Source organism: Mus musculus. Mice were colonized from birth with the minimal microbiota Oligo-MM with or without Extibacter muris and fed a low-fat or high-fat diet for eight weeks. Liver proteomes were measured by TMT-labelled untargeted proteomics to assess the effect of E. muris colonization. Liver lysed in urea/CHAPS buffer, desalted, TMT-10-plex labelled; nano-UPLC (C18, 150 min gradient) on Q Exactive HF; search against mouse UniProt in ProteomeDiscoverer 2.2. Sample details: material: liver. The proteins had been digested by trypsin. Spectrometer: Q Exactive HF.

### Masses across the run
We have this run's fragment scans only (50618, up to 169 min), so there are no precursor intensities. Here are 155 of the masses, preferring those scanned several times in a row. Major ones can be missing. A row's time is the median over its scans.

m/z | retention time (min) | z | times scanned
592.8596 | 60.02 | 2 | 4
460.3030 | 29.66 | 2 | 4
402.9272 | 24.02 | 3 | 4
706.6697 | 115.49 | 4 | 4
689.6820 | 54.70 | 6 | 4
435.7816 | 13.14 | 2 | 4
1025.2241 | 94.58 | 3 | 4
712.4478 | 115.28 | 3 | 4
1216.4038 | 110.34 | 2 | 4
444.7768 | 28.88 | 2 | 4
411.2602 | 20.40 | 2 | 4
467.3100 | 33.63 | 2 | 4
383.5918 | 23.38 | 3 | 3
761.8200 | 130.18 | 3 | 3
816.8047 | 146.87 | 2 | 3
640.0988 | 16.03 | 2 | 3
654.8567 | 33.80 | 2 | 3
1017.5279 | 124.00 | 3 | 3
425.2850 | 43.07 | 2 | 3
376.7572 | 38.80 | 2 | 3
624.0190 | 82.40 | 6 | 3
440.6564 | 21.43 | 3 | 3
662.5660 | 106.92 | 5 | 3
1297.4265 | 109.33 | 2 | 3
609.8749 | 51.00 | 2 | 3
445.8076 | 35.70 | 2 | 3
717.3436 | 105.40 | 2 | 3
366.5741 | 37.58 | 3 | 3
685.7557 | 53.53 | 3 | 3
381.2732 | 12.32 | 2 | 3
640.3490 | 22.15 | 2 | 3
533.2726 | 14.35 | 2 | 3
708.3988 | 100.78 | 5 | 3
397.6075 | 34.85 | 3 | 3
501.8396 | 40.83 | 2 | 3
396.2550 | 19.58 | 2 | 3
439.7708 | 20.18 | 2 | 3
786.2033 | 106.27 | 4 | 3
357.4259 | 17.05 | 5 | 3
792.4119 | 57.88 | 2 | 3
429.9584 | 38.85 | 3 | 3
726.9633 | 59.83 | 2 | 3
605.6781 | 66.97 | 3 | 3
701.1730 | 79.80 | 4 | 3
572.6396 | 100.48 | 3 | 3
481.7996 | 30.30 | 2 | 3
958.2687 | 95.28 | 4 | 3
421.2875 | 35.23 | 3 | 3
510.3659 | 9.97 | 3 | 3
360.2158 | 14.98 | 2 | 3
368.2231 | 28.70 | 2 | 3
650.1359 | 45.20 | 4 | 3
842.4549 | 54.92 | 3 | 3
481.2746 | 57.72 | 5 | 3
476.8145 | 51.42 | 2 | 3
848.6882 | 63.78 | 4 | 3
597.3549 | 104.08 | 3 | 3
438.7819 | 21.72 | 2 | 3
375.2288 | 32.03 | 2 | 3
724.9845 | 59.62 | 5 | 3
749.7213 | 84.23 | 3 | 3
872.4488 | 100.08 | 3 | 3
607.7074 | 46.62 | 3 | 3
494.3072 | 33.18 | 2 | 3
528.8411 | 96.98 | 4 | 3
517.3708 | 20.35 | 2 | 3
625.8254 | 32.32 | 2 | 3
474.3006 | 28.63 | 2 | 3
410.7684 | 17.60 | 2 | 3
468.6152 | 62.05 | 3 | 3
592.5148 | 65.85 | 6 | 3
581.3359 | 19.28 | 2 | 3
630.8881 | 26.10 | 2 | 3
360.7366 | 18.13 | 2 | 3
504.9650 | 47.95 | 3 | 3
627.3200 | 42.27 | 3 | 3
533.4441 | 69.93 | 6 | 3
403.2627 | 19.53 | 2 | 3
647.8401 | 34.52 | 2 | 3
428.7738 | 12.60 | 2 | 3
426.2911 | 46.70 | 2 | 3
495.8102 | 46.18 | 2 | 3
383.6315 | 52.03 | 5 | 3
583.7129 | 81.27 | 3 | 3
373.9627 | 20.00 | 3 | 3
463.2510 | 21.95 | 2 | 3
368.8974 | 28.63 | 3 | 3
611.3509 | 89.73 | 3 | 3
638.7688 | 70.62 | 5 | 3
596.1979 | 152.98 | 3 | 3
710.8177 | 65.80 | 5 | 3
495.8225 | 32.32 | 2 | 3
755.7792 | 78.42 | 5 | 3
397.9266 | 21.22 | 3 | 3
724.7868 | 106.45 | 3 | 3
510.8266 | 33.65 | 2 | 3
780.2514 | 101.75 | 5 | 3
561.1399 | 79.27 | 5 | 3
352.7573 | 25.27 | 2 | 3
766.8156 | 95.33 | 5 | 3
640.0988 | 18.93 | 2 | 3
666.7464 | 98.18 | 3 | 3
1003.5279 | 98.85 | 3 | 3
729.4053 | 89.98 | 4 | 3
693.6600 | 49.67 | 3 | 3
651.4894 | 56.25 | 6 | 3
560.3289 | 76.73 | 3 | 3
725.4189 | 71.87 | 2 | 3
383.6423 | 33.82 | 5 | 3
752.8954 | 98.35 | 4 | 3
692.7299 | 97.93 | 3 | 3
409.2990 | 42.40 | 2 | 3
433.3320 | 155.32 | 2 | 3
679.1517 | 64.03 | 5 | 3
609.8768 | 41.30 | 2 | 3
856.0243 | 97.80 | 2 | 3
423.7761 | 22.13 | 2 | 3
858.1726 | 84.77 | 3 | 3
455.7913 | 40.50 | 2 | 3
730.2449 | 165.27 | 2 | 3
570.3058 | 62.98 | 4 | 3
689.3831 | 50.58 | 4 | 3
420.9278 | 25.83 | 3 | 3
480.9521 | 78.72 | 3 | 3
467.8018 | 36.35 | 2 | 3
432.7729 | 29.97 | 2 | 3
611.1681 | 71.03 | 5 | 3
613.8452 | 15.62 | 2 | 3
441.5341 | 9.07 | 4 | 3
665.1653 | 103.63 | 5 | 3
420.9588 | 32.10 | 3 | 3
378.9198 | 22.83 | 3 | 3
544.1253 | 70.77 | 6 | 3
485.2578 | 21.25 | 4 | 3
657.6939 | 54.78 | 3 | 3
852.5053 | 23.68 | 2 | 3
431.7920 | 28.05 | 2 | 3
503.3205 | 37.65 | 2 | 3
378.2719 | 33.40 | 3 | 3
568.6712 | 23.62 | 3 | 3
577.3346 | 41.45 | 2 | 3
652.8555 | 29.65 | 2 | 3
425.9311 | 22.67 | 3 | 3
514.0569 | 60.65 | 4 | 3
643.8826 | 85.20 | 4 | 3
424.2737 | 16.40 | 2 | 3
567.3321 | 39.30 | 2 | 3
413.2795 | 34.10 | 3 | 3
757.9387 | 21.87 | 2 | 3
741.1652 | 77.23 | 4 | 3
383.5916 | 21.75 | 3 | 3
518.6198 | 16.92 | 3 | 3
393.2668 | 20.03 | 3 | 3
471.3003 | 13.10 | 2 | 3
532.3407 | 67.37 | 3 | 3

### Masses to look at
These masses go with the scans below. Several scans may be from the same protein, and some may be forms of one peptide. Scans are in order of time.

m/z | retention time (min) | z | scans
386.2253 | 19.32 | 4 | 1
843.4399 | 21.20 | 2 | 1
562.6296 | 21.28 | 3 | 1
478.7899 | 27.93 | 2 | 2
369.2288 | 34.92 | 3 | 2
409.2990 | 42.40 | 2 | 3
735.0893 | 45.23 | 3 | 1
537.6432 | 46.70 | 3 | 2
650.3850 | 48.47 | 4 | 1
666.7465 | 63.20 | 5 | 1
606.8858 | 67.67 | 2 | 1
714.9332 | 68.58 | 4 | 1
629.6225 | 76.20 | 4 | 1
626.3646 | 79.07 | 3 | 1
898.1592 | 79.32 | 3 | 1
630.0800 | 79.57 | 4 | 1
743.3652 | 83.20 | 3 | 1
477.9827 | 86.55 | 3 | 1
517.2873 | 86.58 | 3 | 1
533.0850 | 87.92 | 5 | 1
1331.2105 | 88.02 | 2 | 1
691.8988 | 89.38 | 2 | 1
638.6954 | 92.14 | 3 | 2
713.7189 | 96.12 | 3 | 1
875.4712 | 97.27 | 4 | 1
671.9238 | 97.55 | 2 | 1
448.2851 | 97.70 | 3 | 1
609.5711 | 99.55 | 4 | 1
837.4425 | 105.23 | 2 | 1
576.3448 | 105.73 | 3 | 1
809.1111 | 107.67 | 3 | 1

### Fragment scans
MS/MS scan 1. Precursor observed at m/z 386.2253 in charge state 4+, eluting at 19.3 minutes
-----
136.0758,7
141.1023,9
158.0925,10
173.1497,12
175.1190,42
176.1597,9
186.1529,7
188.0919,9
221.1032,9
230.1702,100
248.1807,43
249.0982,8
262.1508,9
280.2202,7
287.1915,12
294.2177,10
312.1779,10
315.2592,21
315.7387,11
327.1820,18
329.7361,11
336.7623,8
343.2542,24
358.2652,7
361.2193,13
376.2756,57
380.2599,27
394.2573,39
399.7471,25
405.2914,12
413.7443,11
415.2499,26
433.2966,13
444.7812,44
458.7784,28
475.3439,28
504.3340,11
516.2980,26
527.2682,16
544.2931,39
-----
Leading candidate: [+229.1629]-K[+229.1629]AEEVSQHR
Conf.: very strong
Peaks accounted for: y1 (175.1190); y2 (312.1779); y4 (527.2682); b1²⁺ (294.2177); b2²⁺ (329.7361); b3²⁺ (394.2573); b4²⁺ (458.7784); y1-NH3 (158.0925); whole tag (230.1702)

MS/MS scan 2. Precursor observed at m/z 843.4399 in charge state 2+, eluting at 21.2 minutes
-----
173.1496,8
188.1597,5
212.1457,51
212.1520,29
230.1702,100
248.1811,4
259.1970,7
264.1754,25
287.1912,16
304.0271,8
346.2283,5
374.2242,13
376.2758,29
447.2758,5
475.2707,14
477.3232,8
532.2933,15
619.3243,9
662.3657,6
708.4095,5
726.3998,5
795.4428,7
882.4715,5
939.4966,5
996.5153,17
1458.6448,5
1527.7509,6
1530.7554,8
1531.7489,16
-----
Leading candidate: [+229.1629]-GSTGSAGGSSGSSTK[+229.1629]
Conf.: very strong
Peaks accounted for: y1 (376.2758); y2 (477.3232); y5 (708.4095); y6 (795.4428); y7 (882.4715); y8 (939.4966); y9 (996.5153); b1 (287.1912); b2 (374.2242); b3 (475.2707); b4 (532.2933); b5 (619.3243); a1 (259.1970); a2 (346.2283); a3 (447.2758); whole tag (230.1702)

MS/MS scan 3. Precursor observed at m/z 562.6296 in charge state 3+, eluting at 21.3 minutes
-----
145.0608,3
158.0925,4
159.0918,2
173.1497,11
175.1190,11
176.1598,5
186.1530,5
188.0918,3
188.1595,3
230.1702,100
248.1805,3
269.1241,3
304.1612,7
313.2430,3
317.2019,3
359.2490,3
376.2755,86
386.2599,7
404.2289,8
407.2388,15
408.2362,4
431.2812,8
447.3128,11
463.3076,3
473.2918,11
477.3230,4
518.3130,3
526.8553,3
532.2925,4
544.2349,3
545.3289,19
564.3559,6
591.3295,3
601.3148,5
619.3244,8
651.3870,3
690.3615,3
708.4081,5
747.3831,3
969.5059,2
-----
The same neutral mass as scan 2, in a different charge state and at about the same time. Recurring here: scan 2's b4, b5, y1, y2 and y5.
Leading candidate: [+229.1629]-GSTGSAGGSSGSSTK[+229.1629]
Conf.: very strong
Peaks accounted for: y1 (376.2755); y2 (477.3230); y3 (564.3559); y4 (651.3870); y5 (708.4081); b4 (532.2925); b5 (619.3244); b6 (690.3615); b7 (747.3831); y1-NH3 (359.2490); b5-H2O (601.3148); a5 (591.3295); whole tag (230.1702)

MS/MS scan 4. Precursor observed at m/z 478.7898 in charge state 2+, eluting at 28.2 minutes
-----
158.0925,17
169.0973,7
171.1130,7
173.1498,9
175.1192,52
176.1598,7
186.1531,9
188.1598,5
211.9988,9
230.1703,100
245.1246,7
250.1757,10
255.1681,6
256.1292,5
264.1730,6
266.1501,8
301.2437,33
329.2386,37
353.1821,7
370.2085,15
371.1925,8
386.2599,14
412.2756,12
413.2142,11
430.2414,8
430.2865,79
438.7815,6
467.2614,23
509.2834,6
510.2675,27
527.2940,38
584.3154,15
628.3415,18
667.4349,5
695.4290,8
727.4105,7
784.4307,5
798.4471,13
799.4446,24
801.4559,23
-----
Leading candidate: [+229.1629]-VTPPASR
Conf.: very strong
Peaks accounted for: y1 (175.1192); y4 (430.2414); y5 (527.2940); y6 (628.3415); b1 (329.2386); b2 (430.2865); b5 (695.4290); y1-NH3 (158.0925); y2-NH3 (245.1246); y4-NH3 (413.2142); y5-H2O (509.2834); y5-NH3 (510.2675); b2-H2O (412.2756); a1 (301.2437); a5 (667.4349); int(PA) (169.0973); int(PAS) (256.1292); int(PPA) (266.1501); int(PPAS) (353.1821); whole tag (230.1703)

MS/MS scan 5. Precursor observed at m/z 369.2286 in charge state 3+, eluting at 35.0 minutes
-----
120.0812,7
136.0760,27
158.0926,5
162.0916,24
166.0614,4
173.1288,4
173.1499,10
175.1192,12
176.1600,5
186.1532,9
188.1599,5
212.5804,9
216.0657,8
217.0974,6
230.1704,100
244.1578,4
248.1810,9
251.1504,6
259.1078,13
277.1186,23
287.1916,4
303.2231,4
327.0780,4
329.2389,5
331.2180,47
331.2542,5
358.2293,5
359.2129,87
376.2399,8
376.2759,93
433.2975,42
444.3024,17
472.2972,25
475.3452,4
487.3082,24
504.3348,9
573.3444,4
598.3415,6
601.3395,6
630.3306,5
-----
Leading candidate: [+229.1629]-TVGGGQK[+229.1629] via the M+1 peak
Conf.: strong
Peaks accounted for: y1 (376.2759); y2 (504.3348); b1 (331.2180); b3 (487.3082); y2-NH3²⁺ (244.1578); a1 (303.2231); whole tag (230.1704)

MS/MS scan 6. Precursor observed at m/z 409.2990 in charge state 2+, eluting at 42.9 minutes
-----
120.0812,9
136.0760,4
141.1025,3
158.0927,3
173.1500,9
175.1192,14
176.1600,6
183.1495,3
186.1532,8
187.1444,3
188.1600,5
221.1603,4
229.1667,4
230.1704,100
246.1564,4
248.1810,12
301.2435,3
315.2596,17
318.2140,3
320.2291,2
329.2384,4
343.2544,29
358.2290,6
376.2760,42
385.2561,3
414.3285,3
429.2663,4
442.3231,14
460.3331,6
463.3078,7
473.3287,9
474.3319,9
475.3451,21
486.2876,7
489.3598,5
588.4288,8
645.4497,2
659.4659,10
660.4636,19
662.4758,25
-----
Leading candidate: unidentified

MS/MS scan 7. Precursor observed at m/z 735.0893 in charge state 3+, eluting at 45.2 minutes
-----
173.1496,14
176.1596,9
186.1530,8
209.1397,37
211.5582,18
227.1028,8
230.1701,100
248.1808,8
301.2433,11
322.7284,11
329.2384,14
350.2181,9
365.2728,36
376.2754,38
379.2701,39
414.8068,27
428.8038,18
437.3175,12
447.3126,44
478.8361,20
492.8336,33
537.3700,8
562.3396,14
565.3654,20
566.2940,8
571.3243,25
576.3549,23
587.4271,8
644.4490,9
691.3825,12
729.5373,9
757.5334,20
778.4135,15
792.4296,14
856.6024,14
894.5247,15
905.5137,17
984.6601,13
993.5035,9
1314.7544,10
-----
Leading candidate: [+229.1629]-K[+229.1629]GLVQPESQSEDAK[+229.1629]
Conf.: very strong
Peaks accounted for: y1 (376.2754); y2 (447.3126); y3 (562.3396); y4 (691.3825); y5 (778.4135); y7 (993.5035); b1 (587.4271); b2 (644.4490); b2²⁺ (322.7284); b3 (757.5334); b3²⁺ (379.2701); b4 (856.6024); b4²⁺ (428.8038); b5 (984.6601); b5²⁺ (492.8336); a3 (729.5373); whole tag (230.1701)

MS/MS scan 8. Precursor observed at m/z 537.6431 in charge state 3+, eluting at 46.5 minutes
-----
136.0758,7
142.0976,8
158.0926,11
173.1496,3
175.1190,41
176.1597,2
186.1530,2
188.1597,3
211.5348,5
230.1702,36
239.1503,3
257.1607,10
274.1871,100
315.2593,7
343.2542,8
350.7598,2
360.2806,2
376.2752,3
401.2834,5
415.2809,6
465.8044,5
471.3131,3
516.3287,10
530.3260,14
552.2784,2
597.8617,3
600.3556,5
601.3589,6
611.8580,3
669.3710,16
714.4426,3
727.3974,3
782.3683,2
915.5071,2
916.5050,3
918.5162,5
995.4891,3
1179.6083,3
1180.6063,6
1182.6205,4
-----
Leading candidate: [+229.1629]-LK[+229.1629]ETEYDVR
Conf.: very strong
Peaks accounted for: y1 (175.1190); y2 (274.1871); y4 (552.2784); y6 (782.3683); b1 (343.2542); b2²⁺ (350.7598); b3²⁺ (415.2809); b4²⁺ (465.8044); b5²⁺ (530.3260); b6²⁺ (611.8580); b7²⁺ (669.3710); y1-NH3 (158.0926); y2-NH3 (257.1607); a1 (315.2593); imm. Y (136.0758); whole tag (230.1702)

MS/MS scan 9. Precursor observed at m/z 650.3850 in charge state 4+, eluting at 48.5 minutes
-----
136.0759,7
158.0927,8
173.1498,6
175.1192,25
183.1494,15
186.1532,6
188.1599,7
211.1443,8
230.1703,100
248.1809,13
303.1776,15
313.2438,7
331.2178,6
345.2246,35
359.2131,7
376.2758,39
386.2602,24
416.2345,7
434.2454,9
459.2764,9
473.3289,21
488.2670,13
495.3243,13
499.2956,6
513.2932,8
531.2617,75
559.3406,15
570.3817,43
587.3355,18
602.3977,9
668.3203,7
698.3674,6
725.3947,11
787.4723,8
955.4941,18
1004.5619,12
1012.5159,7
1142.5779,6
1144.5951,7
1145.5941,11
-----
Leading candidate: [+229.1629]-EGN[+0.9840]HK[+229.1629]PGTDYLK[+229.1629]PPK[+229.1629]
Conf.: very strong
Peaks accounted for: y1 (376.2758); y2 (473.3289); y3 (570.3817); y6²⁺ (602.3977); y10²⁺ (787.4723); b1 (359.2131); b2 (416.2345); b3 (531.2617); b4 (668.3203); b5²⁺ (513.2932); b9²⁺ (698.3674); a1 (331.2178); imm. Y (136.0759); whole tag (230.1703)

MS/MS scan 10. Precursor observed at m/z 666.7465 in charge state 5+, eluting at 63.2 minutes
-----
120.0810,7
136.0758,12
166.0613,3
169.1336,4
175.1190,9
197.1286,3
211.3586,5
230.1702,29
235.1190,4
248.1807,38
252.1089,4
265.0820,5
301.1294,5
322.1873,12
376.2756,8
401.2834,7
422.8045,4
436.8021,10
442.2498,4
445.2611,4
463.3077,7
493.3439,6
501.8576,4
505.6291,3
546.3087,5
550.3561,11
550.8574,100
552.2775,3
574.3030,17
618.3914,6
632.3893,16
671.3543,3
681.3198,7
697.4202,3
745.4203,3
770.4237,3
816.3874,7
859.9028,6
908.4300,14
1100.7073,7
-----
Leading candidate: [+229.1629]-K[+229.1629]LTALDYHNPSGFNC[+57.0215]K[+229.1629]DETEFR
Conf.: strong
Peaks accounted for: y1 (175.1190); y2 (322.1873); y4 (552.2775); y5 (681.3198); y11²⁺ (816.3874); y12²⁺ (859.9028); y13²⁺ (908.4300); b3²⁺ (401.2834); b4²⁺ (436.8021); b5²⁺ (493.3439); b6 (1100.7073); b6²⁺ (550.8574); b7²⁺ (632.3893); b9³⁺ (505.6291); int(HN) (252.1089); int(YH) (301.1294); imm. F (120.0810); imm. Y (136.0758); whole tag (230.1702)

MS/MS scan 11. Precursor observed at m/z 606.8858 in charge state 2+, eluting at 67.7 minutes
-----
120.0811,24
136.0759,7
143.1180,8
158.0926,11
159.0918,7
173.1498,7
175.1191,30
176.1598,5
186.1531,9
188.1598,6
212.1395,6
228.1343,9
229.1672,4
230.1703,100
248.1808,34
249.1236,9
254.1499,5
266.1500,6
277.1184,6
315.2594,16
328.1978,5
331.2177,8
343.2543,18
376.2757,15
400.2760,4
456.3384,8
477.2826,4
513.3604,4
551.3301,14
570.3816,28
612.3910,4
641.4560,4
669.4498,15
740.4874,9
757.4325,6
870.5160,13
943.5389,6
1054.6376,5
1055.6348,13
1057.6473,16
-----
Leading candidate: [+229.1629]-ILNVAQGIR
Conf.: very strong
Peaks accounted for: y1 (175.1191); y7 (757.4325); y8 (870.5160); b1 (343.2543); b2 (456.3384); b3 (570.3816); b4 (669.4498); b5 (740.4874); y1-NH3 (158.0926); y3-NH3 (328.1978); a1 (315.2594); a4 (641.4560); whole tag (230.1703)

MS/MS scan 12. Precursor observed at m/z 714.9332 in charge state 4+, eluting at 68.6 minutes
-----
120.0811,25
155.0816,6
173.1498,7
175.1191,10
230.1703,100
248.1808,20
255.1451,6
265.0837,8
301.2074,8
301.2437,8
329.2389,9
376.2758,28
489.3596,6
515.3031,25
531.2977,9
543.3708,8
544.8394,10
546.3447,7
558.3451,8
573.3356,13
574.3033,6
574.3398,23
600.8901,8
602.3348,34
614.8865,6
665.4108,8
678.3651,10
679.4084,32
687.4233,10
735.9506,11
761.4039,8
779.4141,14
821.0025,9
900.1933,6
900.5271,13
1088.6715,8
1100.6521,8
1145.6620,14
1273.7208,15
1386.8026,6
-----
Leading candidate: [+42.0106]-SSK[+229.1629]PK[+229.1629]SLEIIGAPFSK[+229.1629]GQPR
Conf.: strong
Peaks accounted for: y1 (175.1191); y8 (1145.6620); y8²⁺ (573.3356); y10 (1273.7208); y11 (1386.8026); b3 (574.3398); b6²⁺ (558.3451); b7²⁺ (614.8865); b8²⁺ (679.4084); b9²⁺ (735.9506); b11²⁺ (821.0025); y2-NH3 (255.1451); a3 (546.3447); int(K[+229.1629]SLE) (687.4233); imm. F (120.0811); whole tag (230.1703)

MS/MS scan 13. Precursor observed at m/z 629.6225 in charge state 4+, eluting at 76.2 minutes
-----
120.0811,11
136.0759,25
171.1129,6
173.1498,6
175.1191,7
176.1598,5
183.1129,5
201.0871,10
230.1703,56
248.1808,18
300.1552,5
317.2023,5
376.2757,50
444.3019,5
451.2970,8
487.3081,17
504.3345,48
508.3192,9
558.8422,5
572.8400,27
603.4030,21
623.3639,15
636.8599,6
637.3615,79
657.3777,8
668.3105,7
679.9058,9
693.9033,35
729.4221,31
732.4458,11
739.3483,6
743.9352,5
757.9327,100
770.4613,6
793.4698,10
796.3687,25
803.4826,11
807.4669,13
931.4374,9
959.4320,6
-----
Leading candidate: [+229.1629]-SVGK[+229.1629]ANEELAGVVAEVQK[+229.1629]
Conf.: very strong
Peaks accounted for: y1 (376.2757); y2 (504.3345); y3 (603.4030); y4 (732.4458); y5 (803.4826); b1 (317.2023); b5²⁺ (451.2970); b6²⁺ (508.3192); b7²⁺ (572.8400); b8²⁺ (637.3615); b9²⁺ (693.9033); b10²⁺ (729.4221); b11²⁺ (757.9327); b12²⁺ (807.4669); y2-NH3 (487.3081); int(VA) (171.1129); int(AE) (201.0871); int(VAE) (300.1552); whole tag (230.1703)

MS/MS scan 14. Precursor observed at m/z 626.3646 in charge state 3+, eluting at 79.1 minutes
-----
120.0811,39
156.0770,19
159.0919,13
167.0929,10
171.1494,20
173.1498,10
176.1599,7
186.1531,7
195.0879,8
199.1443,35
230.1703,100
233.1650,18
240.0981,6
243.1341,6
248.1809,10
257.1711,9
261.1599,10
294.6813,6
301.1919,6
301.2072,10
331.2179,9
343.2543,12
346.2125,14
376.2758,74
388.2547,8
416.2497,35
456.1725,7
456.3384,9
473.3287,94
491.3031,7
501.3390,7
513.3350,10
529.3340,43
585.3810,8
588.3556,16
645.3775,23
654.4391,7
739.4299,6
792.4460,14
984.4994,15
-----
Leading candidate: [+229.1629]-WLPQN[+0.9840]DLLGHPK[+229.1629]
Conf.: very weak
Alternative assignments: [+229.1629]-WIPQN[+0.9840]DLLGHPK[+229.1629] (very weak)
The sequence fits with Ile and with Leu.
Peaks accounted for (first sequence): y1 (376.2758); y2 (473.3287); b1 (416.2497); b2 (529.3340); b6 (984.4994); a1 (388.2547); a2 (501.3390); int(PQN[+0.9840]D) (456.1725); imm. W (159.0919); whole tag (230.1703)

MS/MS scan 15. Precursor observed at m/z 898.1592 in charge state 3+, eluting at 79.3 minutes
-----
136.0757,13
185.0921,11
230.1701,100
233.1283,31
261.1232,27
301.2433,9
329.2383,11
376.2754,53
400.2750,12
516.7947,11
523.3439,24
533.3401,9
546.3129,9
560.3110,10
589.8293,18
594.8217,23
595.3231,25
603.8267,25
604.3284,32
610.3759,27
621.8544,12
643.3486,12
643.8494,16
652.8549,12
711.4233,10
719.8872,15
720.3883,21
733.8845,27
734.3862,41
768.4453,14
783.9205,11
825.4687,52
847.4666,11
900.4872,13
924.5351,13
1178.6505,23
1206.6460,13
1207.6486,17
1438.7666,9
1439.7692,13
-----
Leading candidate: [+229.1629]-FRPSFPASSPYVTTVGGTSFK[+229.1629] via the M+1 peak
Conf.: strong
Peaks accounted for: y1 (376.2754); y2 (523.3439); y3 (610.3759); y4 (711.4233); y5 (768.4453); y6 (825.4687); y7 (924.5351); b2 (533.3401); b7²⁺ (516.7947); b8²⁺ (560.3110); b9 (1206.6460); b9²⁺ (603.8267); b11²⁺ (733.8845); b5-NH3 (847.4666); b9-H2O²⁺ (594.8217); b10-H2O²⁺ (643.3486); a9 (1178.6505); int(PS) (185.0921); int(PY-CO) (233.1283); int(PY) (261.1232); imm. Y (136.0757); whole tag (230.1701); b9-H2O²⁺ isotope (595.3231); b9²⁺ isotope (604.3284); b10-H2O²⁺ isotope (643.8494); b11²⁺ isotope (734.3862); b9 isotope (1207.6486)

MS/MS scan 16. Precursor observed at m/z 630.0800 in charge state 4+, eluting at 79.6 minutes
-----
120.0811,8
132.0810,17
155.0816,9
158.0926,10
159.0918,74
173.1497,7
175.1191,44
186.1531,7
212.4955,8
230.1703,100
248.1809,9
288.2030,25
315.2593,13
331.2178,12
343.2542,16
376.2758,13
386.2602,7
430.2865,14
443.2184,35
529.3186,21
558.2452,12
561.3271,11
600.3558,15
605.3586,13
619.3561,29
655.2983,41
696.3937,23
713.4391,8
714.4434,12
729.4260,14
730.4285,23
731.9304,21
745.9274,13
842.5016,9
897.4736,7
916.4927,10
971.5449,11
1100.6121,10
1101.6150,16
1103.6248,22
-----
Leading candidate: [+229.1629]-TVMSTMK[+229.1629]PGVWWPDMHR
Conf.: very strong
Peaks accounted for: y1 (175.1191); y3 (443.2184); y4 (558.2452); y5 (655.2983); b1 (331.2178); b2 (430.2865); b3 (561.3271); b7²⁺ (619.3561); b9²⁺ (696.3937); b10²⁺ (745.9274); y1-NH3 (158.0926); int(PG) (155.0816); imm. W (159.0918); whole tag (230.1703)

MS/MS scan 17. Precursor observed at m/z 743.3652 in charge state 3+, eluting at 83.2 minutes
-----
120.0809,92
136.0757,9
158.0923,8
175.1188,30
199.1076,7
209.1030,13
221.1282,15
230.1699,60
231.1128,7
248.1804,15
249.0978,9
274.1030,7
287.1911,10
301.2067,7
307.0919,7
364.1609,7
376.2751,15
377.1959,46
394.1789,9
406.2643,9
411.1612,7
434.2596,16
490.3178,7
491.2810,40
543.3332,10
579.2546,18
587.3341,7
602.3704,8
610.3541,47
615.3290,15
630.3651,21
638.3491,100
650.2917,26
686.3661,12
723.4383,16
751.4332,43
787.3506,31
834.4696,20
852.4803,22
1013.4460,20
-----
Leading candidate: no confident match

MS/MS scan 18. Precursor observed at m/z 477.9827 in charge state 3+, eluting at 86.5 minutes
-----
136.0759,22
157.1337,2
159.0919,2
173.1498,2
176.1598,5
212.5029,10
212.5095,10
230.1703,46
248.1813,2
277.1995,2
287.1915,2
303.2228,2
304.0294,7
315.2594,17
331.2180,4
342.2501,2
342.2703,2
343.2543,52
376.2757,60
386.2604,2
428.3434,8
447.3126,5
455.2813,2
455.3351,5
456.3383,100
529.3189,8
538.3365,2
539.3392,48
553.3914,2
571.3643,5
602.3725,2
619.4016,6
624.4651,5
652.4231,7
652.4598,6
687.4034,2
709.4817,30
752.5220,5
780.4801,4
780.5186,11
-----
Leading candidate: [+229.1629]-LLPVGALYK[+229.1629]
Conf.: very strong
Peaks accounted for: y1 (376.2757); y2 (539.3392); y3 (652.4231); y5 (780.4801); b1 (343.2543); b2 (456.3383); b3 (553.3914); b4 (652.4598); b5 (709.4817); b6 (780.5186); a1 (315.2594); a2 (428.3434); a4 (624.4651); a6 (752.5220); imm. Y (136.0759); whole tag (230.1703)

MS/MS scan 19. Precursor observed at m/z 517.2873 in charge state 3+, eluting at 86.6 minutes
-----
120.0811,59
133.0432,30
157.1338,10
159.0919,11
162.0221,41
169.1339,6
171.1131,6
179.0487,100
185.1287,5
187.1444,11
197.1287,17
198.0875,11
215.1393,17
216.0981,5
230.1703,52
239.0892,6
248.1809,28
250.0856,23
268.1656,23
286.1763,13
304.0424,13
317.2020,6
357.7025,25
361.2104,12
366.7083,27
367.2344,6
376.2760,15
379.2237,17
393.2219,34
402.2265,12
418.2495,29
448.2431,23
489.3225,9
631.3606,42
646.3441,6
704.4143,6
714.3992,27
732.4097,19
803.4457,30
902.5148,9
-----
Leading candidate: [+229.1629]-STVNTAVALTLAC[+57.0215]
Conf.: very strong
Peaks accounted for: y1 (179.0487); y2 (250.0856); b1 (317.2020); b2 (418.2495); b4 (631.3606); b5 (732.4097); b6 (803.4457); b7 (902.5148); b5-H2O (714.3992); a3 (489.3225); a5 (704.4143); int(ALT-H2O) (268.1656); int(ALT) (286.1763); imm. C(cam) (133.0432); whole tag (230.1703)

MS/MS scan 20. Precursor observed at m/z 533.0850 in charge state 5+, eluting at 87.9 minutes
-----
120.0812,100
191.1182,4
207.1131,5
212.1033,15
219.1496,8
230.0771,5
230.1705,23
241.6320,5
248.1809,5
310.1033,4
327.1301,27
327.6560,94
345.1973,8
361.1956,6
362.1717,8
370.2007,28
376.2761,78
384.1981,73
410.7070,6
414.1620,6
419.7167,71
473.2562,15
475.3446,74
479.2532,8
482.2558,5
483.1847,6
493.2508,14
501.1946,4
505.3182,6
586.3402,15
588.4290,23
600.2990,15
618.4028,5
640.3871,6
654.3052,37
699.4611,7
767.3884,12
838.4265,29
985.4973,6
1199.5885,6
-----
Leading candidate: [+229.1629]-DHGDLAFVDVPNDSSFQIVK[+229.1629]
Conf.: very strong
Peaks accounted for: y1 (376.2761); y2 (475.3446); y3 (588.4290); b1 (345.1973); b2 (482.2558); b2²⁺ (241.6320); b4 (654.3052); b4²⁺ (327.6560); b5 (767.3884); b5²⁺ (384.1981); b6 (838.4265); b6²⁺ (419.7167); b7 (985.4973); b7²⁺ (493.2508); b9 (1199.5885); b9²⁺ (600.2990); y4-NH3 (699.4611); b6-H2O²⁺ (410.7070); int(PN) (212.1033); int(ND) (230.0771); int(PND) (327.1301); int(FVD) (362.1717); int(PNDS) (414.1620); int(PNDSS) (501.1946); imm. F (120.0812); whole tag (230.1705)

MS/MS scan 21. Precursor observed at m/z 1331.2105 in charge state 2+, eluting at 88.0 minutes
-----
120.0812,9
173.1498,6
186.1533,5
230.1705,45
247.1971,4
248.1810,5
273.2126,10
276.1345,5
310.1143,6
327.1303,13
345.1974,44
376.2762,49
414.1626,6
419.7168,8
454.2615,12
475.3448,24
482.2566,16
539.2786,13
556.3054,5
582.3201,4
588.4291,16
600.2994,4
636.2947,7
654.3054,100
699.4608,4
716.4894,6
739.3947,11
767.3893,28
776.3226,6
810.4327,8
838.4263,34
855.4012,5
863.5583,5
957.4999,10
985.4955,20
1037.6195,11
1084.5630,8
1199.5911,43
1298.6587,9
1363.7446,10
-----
The same neutral mass as scan 20, at another charge and at about the same time. Shared peaks include that scan's b4, b5, b6, b7, b9, y1, y2 and y3.
Leading candidate: [+229.1629]-DHGDLAFVDVPNDSSFQIVK[+229.1629]
Conf.: strong
Peaks accounted for: y1 (376.2762); y2 (475.3448); y3 (588.4291); y4 (716.4894); y5 (863.5583); y7 (1037.6195); y10 (1363.7446); b1 (345.1974); b2 (482.2566); b3 (539.2786); b4 (654.3054); b5 (767.3893); b6 (838.4263); b7 (985.4955); b8 (1084.5630); b9 (1199.5911); b10 (1298.6587); y4-NH3 (699.4608); b4-H2O (636.2947); a2 (454.2615); a5 (739.3947); a6 (810.4327); a7 (957.4999); int(FQ) (276.1345); int(HGD) (310.1143); int(PND) (327.1303); int(PNDS) (414.1626); imm. F (120.0812); whole tag (230.1705)

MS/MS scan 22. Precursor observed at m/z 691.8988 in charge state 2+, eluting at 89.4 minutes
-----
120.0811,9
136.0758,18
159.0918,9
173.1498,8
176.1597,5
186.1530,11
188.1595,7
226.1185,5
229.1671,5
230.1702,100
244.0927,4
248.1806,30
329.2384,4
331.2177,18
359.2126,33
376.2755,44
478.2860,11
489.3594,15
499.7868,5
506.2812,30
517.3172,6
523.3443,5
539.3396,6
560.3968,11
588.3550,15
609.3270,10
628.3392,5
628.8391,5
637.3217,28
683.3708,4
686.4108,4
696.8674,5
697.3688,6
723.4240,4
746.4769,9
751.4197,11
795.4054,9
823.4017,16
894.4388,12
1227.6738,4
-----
Leading candidate: [+229.1629]-EFMWALK[+229.1629]
Conf.: very strong
Peaks accounted for: y1 (376.2755); y2 (489.3594); y3 (560.3968); y4 (746.4769); b1 (359.2126); b2 (506.2812); b3 (637.3217); b4 (823.4017); b5 (894.4388); a1 (331.2177); a2 (478.2860); a3 (609.3270); a4 (795.4054); imm. F (120.0811); imm. W (159.0918); whole tag (230.1702)

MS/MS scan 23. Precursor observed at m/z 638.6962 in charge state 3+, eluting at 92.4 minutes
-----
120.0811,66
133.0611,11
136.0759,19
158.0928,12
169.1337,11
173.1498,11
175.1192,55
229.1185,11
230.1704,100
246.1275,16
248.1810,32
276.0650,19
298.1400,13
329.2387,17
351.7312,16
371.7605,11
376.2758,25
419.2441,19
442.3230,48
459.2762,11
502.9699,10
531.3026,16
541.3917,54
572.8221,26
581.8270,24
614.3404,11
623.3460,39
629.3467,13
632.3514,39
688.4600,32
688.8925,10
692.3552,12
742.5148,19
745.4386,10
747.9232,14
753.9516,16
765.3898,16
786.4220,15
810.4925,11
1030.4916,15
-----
Leading candidate: [+229.1629]-VLVFPVGGSHWLSMR
Conf.: strong
Peaks accounted for: y1 (175.1192); y5 (692.3552); y9 (1030.4916); b1 (329.2387); b2 (442.3230); b3 (541.3917); b4 (688.4600); y1-NH3 (158.0928); imm. F (120.0811); whole tag (230.1704)

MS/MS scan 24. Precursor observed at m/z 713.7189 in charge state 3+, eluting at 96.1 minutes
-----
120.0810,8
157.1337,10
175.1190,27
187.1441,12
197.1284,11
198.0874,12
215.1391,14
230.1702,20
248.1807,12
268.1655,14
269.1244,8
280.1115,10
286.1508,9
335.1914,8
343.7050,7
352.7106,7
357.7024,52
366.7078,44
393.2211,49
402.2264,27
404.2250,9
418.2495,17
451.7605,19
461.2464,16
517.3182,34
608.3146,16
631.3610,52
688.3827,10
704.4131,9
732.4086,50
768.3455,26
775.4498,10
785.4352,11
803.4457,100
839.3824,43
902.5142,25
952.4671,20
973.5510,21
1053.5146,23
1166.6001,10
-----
Compared with scan 19, this peptide measures about 589.29 Da heavier. Shared peaks include scan 19's b2, b4, b5, b6 and b7. Moved by the same mass: scan 19's y1 to 768.3455 (y6 here), y2 to 839.3824 (y7 here).
Leading candidate: [+229.1629]-STVNTAVALTLAC[+57.0215]FGTQR
Conf.: very strong
Peaks accounted for: y1 (175.1190); y3 (404.2250); y4 (461.2464); y5 (608.3146); y6 (768.3455); y7 (839.3824); y8 (952.4671); y9 (1053.5146); y10 (1166.6001); b2 (418.2495); b3 (517.3182); b4 (631.3610); b5 (732.4086); b6 (803.4457); b7 (902.5142); b8 (973.5510); y2-NH3 (286.1508); b6-H2O (785.4352); a5 (704.4131); a6 (775.4498); int(LT-CO) (187.1441); int(LT-H2O) (197.1284); int(LT) (215.1391); imm. F (120.0810); whole tag (230.1702)

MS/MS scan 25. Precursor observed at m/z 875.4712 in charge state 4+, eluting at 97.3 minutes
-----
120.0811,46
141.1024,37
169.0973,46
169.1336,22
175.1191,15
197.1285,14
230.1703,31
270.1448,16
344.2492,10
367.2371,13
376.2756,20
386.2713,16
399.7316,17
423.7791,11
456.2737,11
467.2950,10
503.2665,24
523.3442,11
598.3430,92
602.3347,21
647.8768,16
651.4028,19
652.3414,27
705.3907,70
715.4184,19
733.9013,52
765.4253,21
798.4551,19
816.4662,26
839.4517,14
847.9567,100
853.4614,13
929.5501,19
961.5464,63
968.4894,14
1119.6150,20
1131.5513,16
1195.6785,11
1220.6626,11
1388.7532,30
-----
Leading candidate: [+229.1629]-RPIHLSFDVDGLDPAFTPATGTPVLGGLSYR
Conf.: very strong
Peaks accounted for: y1 (175.1191); y6 (652.3414); y7 (765.4253); y9 (961.5464); y11 (1119.6150); y12 (1220.6626); y14 (1388.7532); y28³⁺ (968.4894); b1 (386.2713); b4²⁺ (367.2371); b5²⁺ (423.7791); b6²⁺ (467.2950); b8 (1195.6785); b8²⁺ (598.3430); b9²⁺ (647.8768); b10²⁺ (705.3907); b11²⁺ (733.9013); b13²⁺ (847.9567); int(PA-CO) (141.1024); int(PA) (169.0973); int(PV-CO) (169.1336); int(PV) (197.1285); int(TPA) (270.1448); imm. F (120.0811); whole tag (230.1703)

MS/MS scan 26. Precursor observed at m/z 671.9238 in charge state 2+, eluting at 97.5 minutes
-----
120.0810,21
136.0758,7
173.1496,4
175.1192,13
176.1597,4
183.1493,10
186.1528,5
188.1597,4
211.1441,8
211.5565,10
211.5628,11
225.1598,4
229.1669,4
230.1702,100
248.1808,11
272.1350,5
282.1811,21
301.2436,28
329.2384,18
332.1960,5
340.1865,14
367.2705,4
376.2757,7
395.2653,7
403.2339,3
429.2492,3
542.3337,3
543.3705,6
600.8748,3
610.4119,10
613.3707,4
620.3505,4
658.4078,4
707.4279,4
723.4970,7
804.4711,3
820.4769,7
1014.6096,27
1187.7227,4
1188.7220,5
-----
Leading candidate: [+229.1629]-VPLALFALNR
Conf.: very strong
Peaks accounted for: y1 (175.1192); y5 (620.3505); y7 (804.4711); y9 (1014.6096); b1 (329.2384); b4 (610.4119); b5 (723.4970); y2-NH3 (272.1350); a1 (301.2436); int(PLA) (282.1811); int(ALF) (332.1960); int(PLAL) (395.2653); int(ALFA) (403.2339); int(PLALF) (542.3337); int(PLALFA) (613.3707); imm. F (120.0810); whole tag (230.1702)

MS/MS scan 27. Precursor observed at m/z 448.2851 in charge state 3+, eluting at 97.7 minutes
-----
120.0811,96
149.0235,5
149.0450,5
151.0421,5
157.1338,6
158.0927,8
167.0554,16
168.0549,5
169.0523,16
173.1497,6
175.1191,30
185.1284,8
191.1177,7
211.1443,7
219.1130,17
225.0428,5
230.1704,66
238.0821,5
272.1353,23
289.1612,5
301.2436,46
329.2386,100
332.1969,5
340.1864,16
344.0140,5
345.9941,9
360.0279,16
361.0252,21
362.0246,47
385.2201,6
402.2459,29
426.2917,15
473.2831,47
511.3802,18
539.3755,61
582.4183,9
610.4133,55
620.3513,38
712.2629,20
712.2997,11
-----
Same neutral mass as scan 26, in a different charge state and at about the same time. Recurring here: that scan's b1, b4, y1 and y5.
Leading candidate: [+229.1629]-VPLALFALNR
Conf.: very strong
Peaks accounted for: y1 (175.1191); y2 (289.1612); y3 (402.2459); y4 (473.2831); y5 (620.3513); b1 (329.2386); b2 (426.2917); b3 (539.3755); b4 (610.4133); y1-NH3 (158.0927); y2-NH3 (272.1353); y3-NH3 (385.2201); a1 (301.2436); a3 (511.3802); a4 (582.4183); int(LA-CO) (157.1338); int(LA) (185.1284); int(FA-CO) (191.1177); int(PL) (211.1443); int(FA) (219.1130); int(ALF) (332.1969); imm. F (120.0811); whole tag (230.1704)

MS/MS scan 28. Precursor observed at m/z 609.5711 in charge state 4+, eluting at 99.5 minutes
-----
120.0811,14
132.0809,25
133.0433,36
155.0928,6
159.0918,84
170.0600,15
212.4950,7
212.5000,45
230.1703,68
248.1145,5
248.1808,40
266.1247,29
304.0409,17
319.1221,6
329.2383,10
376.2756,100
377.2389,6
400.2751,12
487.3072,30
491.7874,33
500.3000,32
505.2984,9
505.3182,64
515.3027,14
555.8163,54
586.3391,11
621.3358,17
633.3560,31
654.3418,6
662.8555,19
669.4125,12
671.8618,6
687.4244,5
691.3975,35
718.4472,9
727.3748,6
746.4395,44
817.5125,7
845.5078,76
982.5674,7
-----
Leading candidate: [+229.1629]-FQQLVHQMTELC[+57.0215]WEK[+229.1629]
Conf.: very strong
Peaks accounted for: y1 (376.2756); y2 (505.3182); y3 (691.3975); b1 (377.2389); b2 (505.2984); b3 (633.3560); b4 (746.4395); b5 (845.5078); b6 (982.5674); b6²⁺ (491.7874); b7²⁺ (555.8163); b8²⁺ (621.3358); b9²⁺ (671.8618); y2-H2O (487.3072); b9-H2O²⁺ (662.8555); b10-H2O²⁺ (727.3748); a4 (718.4472); a5 (817.5125); int(HQ) (266.1247); imm. F (120.0811); imm. C(cam) (133.0433); imm. W (159.0918); whole tag (230.1703)

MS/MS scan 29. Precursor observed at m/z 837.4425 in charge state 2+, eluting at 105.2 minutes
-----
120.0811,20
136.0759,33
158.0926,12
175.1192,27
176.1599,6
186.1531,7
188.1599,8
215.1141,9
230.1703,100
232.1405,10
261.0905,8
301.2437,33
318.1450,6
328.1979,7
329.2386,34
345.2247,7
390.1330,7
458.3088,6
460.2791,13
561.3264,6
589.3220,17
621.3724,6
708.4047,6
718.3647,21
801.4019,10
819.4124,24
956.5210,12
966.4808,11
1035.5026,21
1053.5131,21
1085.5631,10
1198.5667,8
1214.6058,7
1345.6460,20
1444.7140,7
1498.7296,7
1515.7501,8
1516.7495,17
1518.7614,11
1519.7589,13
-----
Leading candidate: [+229.1629]-VMEETFSYLLGR
Conf.: very strong
Peaks accounted for: y1 (175.1192); y2 (232.1405); y3 (345.2247); y4 (458.3088); y5 (621.3724); y6 (708.4047); y8 (956.5210); y9 (1085.5631); y10 (1214.6058); y11 (1345.6460); b1 (329.2386); b2 (460.2791); b3 (589.3220); b4 (718.3647); b5 (819.4124); b6 (966.4808); b7 (1053.5131); y1-NH3 (158.0926); y2-NH3 (215.1141); y3-NH3 (328.1979); b5-H2O (801.4019); b7-H2O (1035.5026); b8-H2O (1198.5667); a1 (301.2437); a3 (561.3264); int(ME) (261.0905); int(MEE) (390.1330); imm. F (120.0811); imm. Y (136.0759); whole tag (230.1703)

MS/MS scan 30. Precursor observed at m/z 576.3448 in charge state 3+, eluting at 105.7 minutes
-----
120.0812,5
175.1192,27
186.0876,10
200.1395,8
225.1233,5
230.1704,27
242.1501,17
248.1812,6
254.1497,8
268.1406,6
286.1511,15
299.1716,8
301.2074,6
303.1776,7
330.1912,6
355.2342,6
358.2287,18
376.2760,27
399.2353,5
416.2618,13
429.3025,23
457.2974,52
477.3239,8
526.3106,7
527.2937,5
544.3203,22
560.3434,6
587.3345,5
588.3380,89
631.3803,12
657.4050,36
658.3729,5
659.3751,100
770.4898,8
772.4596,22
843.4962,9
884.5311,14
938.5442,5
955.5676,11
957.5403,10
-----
Leading candidate: [+229.1629]-AGVMALANLLQIQR
Conf.: very strong
Peaks accounted for: y1 (175.1192); y2 (303.1776); y3 (416.2618); y4 (544.3203); y5 (657.4050); y6 (770.4898); y7 (884.5311); y8 (955.5676); b1 (301.2074); b2 (358.2287); b3 (457.2974); b4 (588.3380); b5 (659.3751); b6 (772.4596); b7 (843.4962); b8 (957.5403); y2-NH3 (286.1511); y3-NH3 (399.2353); y4-H2O (526.3106); y4-NH3 (527.2937); y8-NH3 (938.5442); a3 (429.3025); a4 (560.3434); a5 (631.3803); int(AN) (186.0876); int(LQ) (242.1501); int(LAN) (299.1716); int(LLQ) (355.2342); whole tag (230.1704)

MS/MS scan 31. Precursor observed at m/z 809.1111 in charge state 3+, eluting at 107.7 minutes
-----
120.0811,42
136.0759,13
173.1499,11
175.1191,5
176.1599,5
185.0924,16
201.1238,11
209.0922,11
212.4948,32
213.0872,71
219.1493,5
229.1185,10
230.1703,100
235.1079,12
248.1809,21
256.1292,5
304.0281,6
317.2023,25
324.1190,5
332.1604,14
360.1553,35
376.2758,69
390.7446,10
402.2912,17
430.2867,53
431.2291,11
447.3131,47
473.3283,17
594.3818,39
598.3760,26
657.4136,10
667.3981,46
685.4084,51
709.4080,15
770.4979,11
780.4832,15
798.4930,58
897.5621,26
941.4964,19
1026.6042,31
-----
Leading candidate: [+229.1629]-SLPASLVEPDFVMTDFAK[+229.1629]
Conf.: very strong
Peaks accounted for: y1 (376.2758); y2 (447.3131); y3 (594.3818); y4 (709.4080); y6 (941.4964); b1 (317.2023); b2 (430.2867); b4 (598.3760); b5 (685.4084); b6 (798.4930); b7 (897.5621); b8 (1026.6042); b5-H2O (667.3981); b6-H2O (780.4832); a2 (402.2912); a5 (657.4136); a6 (770.4979); int(PD-CO) (185.0924); int(SL) (201.1238); int(PD) (213.0872); int(VE) (229.1185); int(PAS) (256.1292); int(PDF) (360.1553); imm. F (120.0811); whole tag (230.1703)

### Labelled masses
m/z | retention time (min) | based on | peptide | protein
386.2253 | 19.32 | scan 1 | [+229.1629]-K[+229.1629]AEEVSQHR | Mia3
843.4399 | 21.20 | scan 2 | [+229.1629]-GSTGSAGGSSGSSTK[+229.1629] | Sltm
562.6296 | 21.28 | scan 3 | [+229.1629]-GSTGSAGGSSGSSTK[+229.1629] | Sltm
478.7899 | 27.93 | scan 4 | [+229.1629]-VTPPASR | Chchd2
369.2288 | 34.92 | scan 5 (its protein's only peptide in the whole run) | [+229.1629]-TVGGGQK[+229.1629] via the M+1 peak | Plod3 (rests on one peptide)
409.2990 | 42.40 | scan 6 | unassigned | -
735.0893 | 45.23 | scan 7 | [+229.1629]-K[+229.1629]GLVQPESQSEDAK[+229.1629] | Mia3
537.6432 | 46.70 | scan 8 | [+229.1629]-LK[+229.1629]ETEYDVR | Arg1
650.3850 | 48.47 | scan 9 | [+229.1629]-EGN[+0.9840]HK[+229.1629]PGTDYLK[+229.1629]PPK[+229.1629] | Arg1
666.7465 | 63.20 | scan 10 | [+229.1629]-K[+229.1629]LTALDYHNPSGFNC[+57.0215]K[+229.1629]DETEFR | RTRAF
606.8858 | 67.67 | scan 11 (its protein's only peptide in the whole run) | [+229.1629]-ILNVAQGIR | Col18a1 (rests on one peptide)
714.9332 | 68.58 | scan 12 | [+42.0106]-SSK[+229.1629]PK[+229.1629]SLEIIGAPFSK[+229.1629]GQPR | Arg1
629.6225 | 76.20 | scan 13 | [+229.1629]-SVGK[+229.1629]ANEELAGVVAEVQK[+229.1629] | Arg1
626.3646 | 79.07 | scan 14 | [+229.1629]-WLPQN[+0.9840]DLLGHPK[+229.1629] (only a guess) | Ugt1a1 (or a close relative), if the peptide is right
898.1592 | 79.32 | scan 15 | [+229.1629]-FRPSFPASSPYVTTVGGTSFK[+229.1629] via the M+1 peak | Tpp1
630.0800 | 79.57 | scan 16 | [+229.1629]-TVMSTMK[+229.1629]PGVWWPDMHR | Pepd
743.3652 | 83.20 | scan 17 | unassigned | -
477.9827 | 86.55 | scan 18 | [+229.1629]-LLPVGALYK[+229.1629] | Pts
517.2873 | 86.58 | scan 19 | [+229.1629]-STVNTAVALTLAC[+57.0215] | Arg1
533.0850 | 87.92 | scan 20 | [+229.1629]-DHGDLAFVDVPNDSSFQIVK[+229.1629] | Arg1
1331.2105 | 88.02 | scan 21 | [+229.1629]-DHGDLAFVDVPNDSSFQIVK[+229.1629] | Arg1
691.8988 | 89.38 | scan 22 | [+229.1629]-EFMWALK[+229.1629] | Mtpn
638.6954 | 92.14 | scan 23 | [+229.1629]-VLVFPVGGSHWLSMR | a variant or close relative of Ugt1a1
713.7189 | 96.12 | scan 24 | [+229.1629]-STVNTAVALTLAC[+57.0215]FGTQR | Arg1
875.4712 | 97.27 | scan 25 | [+229.1629]-RPIHLSFDVDGLDPAFTPATGTPVLGGLSYR | Arg1
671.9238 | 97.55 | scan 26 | [+229.1629]-VPLALFALNR | Pepd
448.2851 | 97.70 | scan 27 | [+229.1629]-VPLALFALNR | Pepd
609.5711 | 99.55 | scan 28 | [+229.1629]-FQQLVHQMTELC[+57.0215]WEK[+229.1629] | Timm8a1
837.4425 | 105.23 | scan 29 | [+229.1629]-VMEETFSYLLGR | Arg1
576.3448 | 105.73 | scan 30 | [+229.1629]-AGVMALANLLQIQR | RTRAF
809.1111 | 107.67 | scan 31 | [+229.1629]-SLPASLVEPDFVMTDFAK[+229.1629] | Uba1

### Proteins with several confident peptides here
- Scans 1 and 7: 2 peptides of Transport and Golgi organization protein 1 homolog (Mia3, Q8BI84). These scans cover residues 156-164 and 461-474 of its 1930 residues.
- Scans 8, 9, 12, 13, 19, 20, 21, 24, 25 and 29: 9 peptides of Arginase-1 (Arg1, Q61176). These scans cover residues 2-21, 40-68, 72-89, 211-222, 225-255 and 291-323 of its 323 residues.
- Scans 10 and 30: 2 peptides of RNA transcription, translation and transport factor protein (RTRAF, Q9CQE8). These scans cover residues 5-26 and 132-145 of its 244 residues.
- Scans 16, 26 and 27: 2 peptides of Xaa-Pro dipeptidase (Pepd, Q11136). These scans cover residues 18-27 and 315-331 of its 493 residues.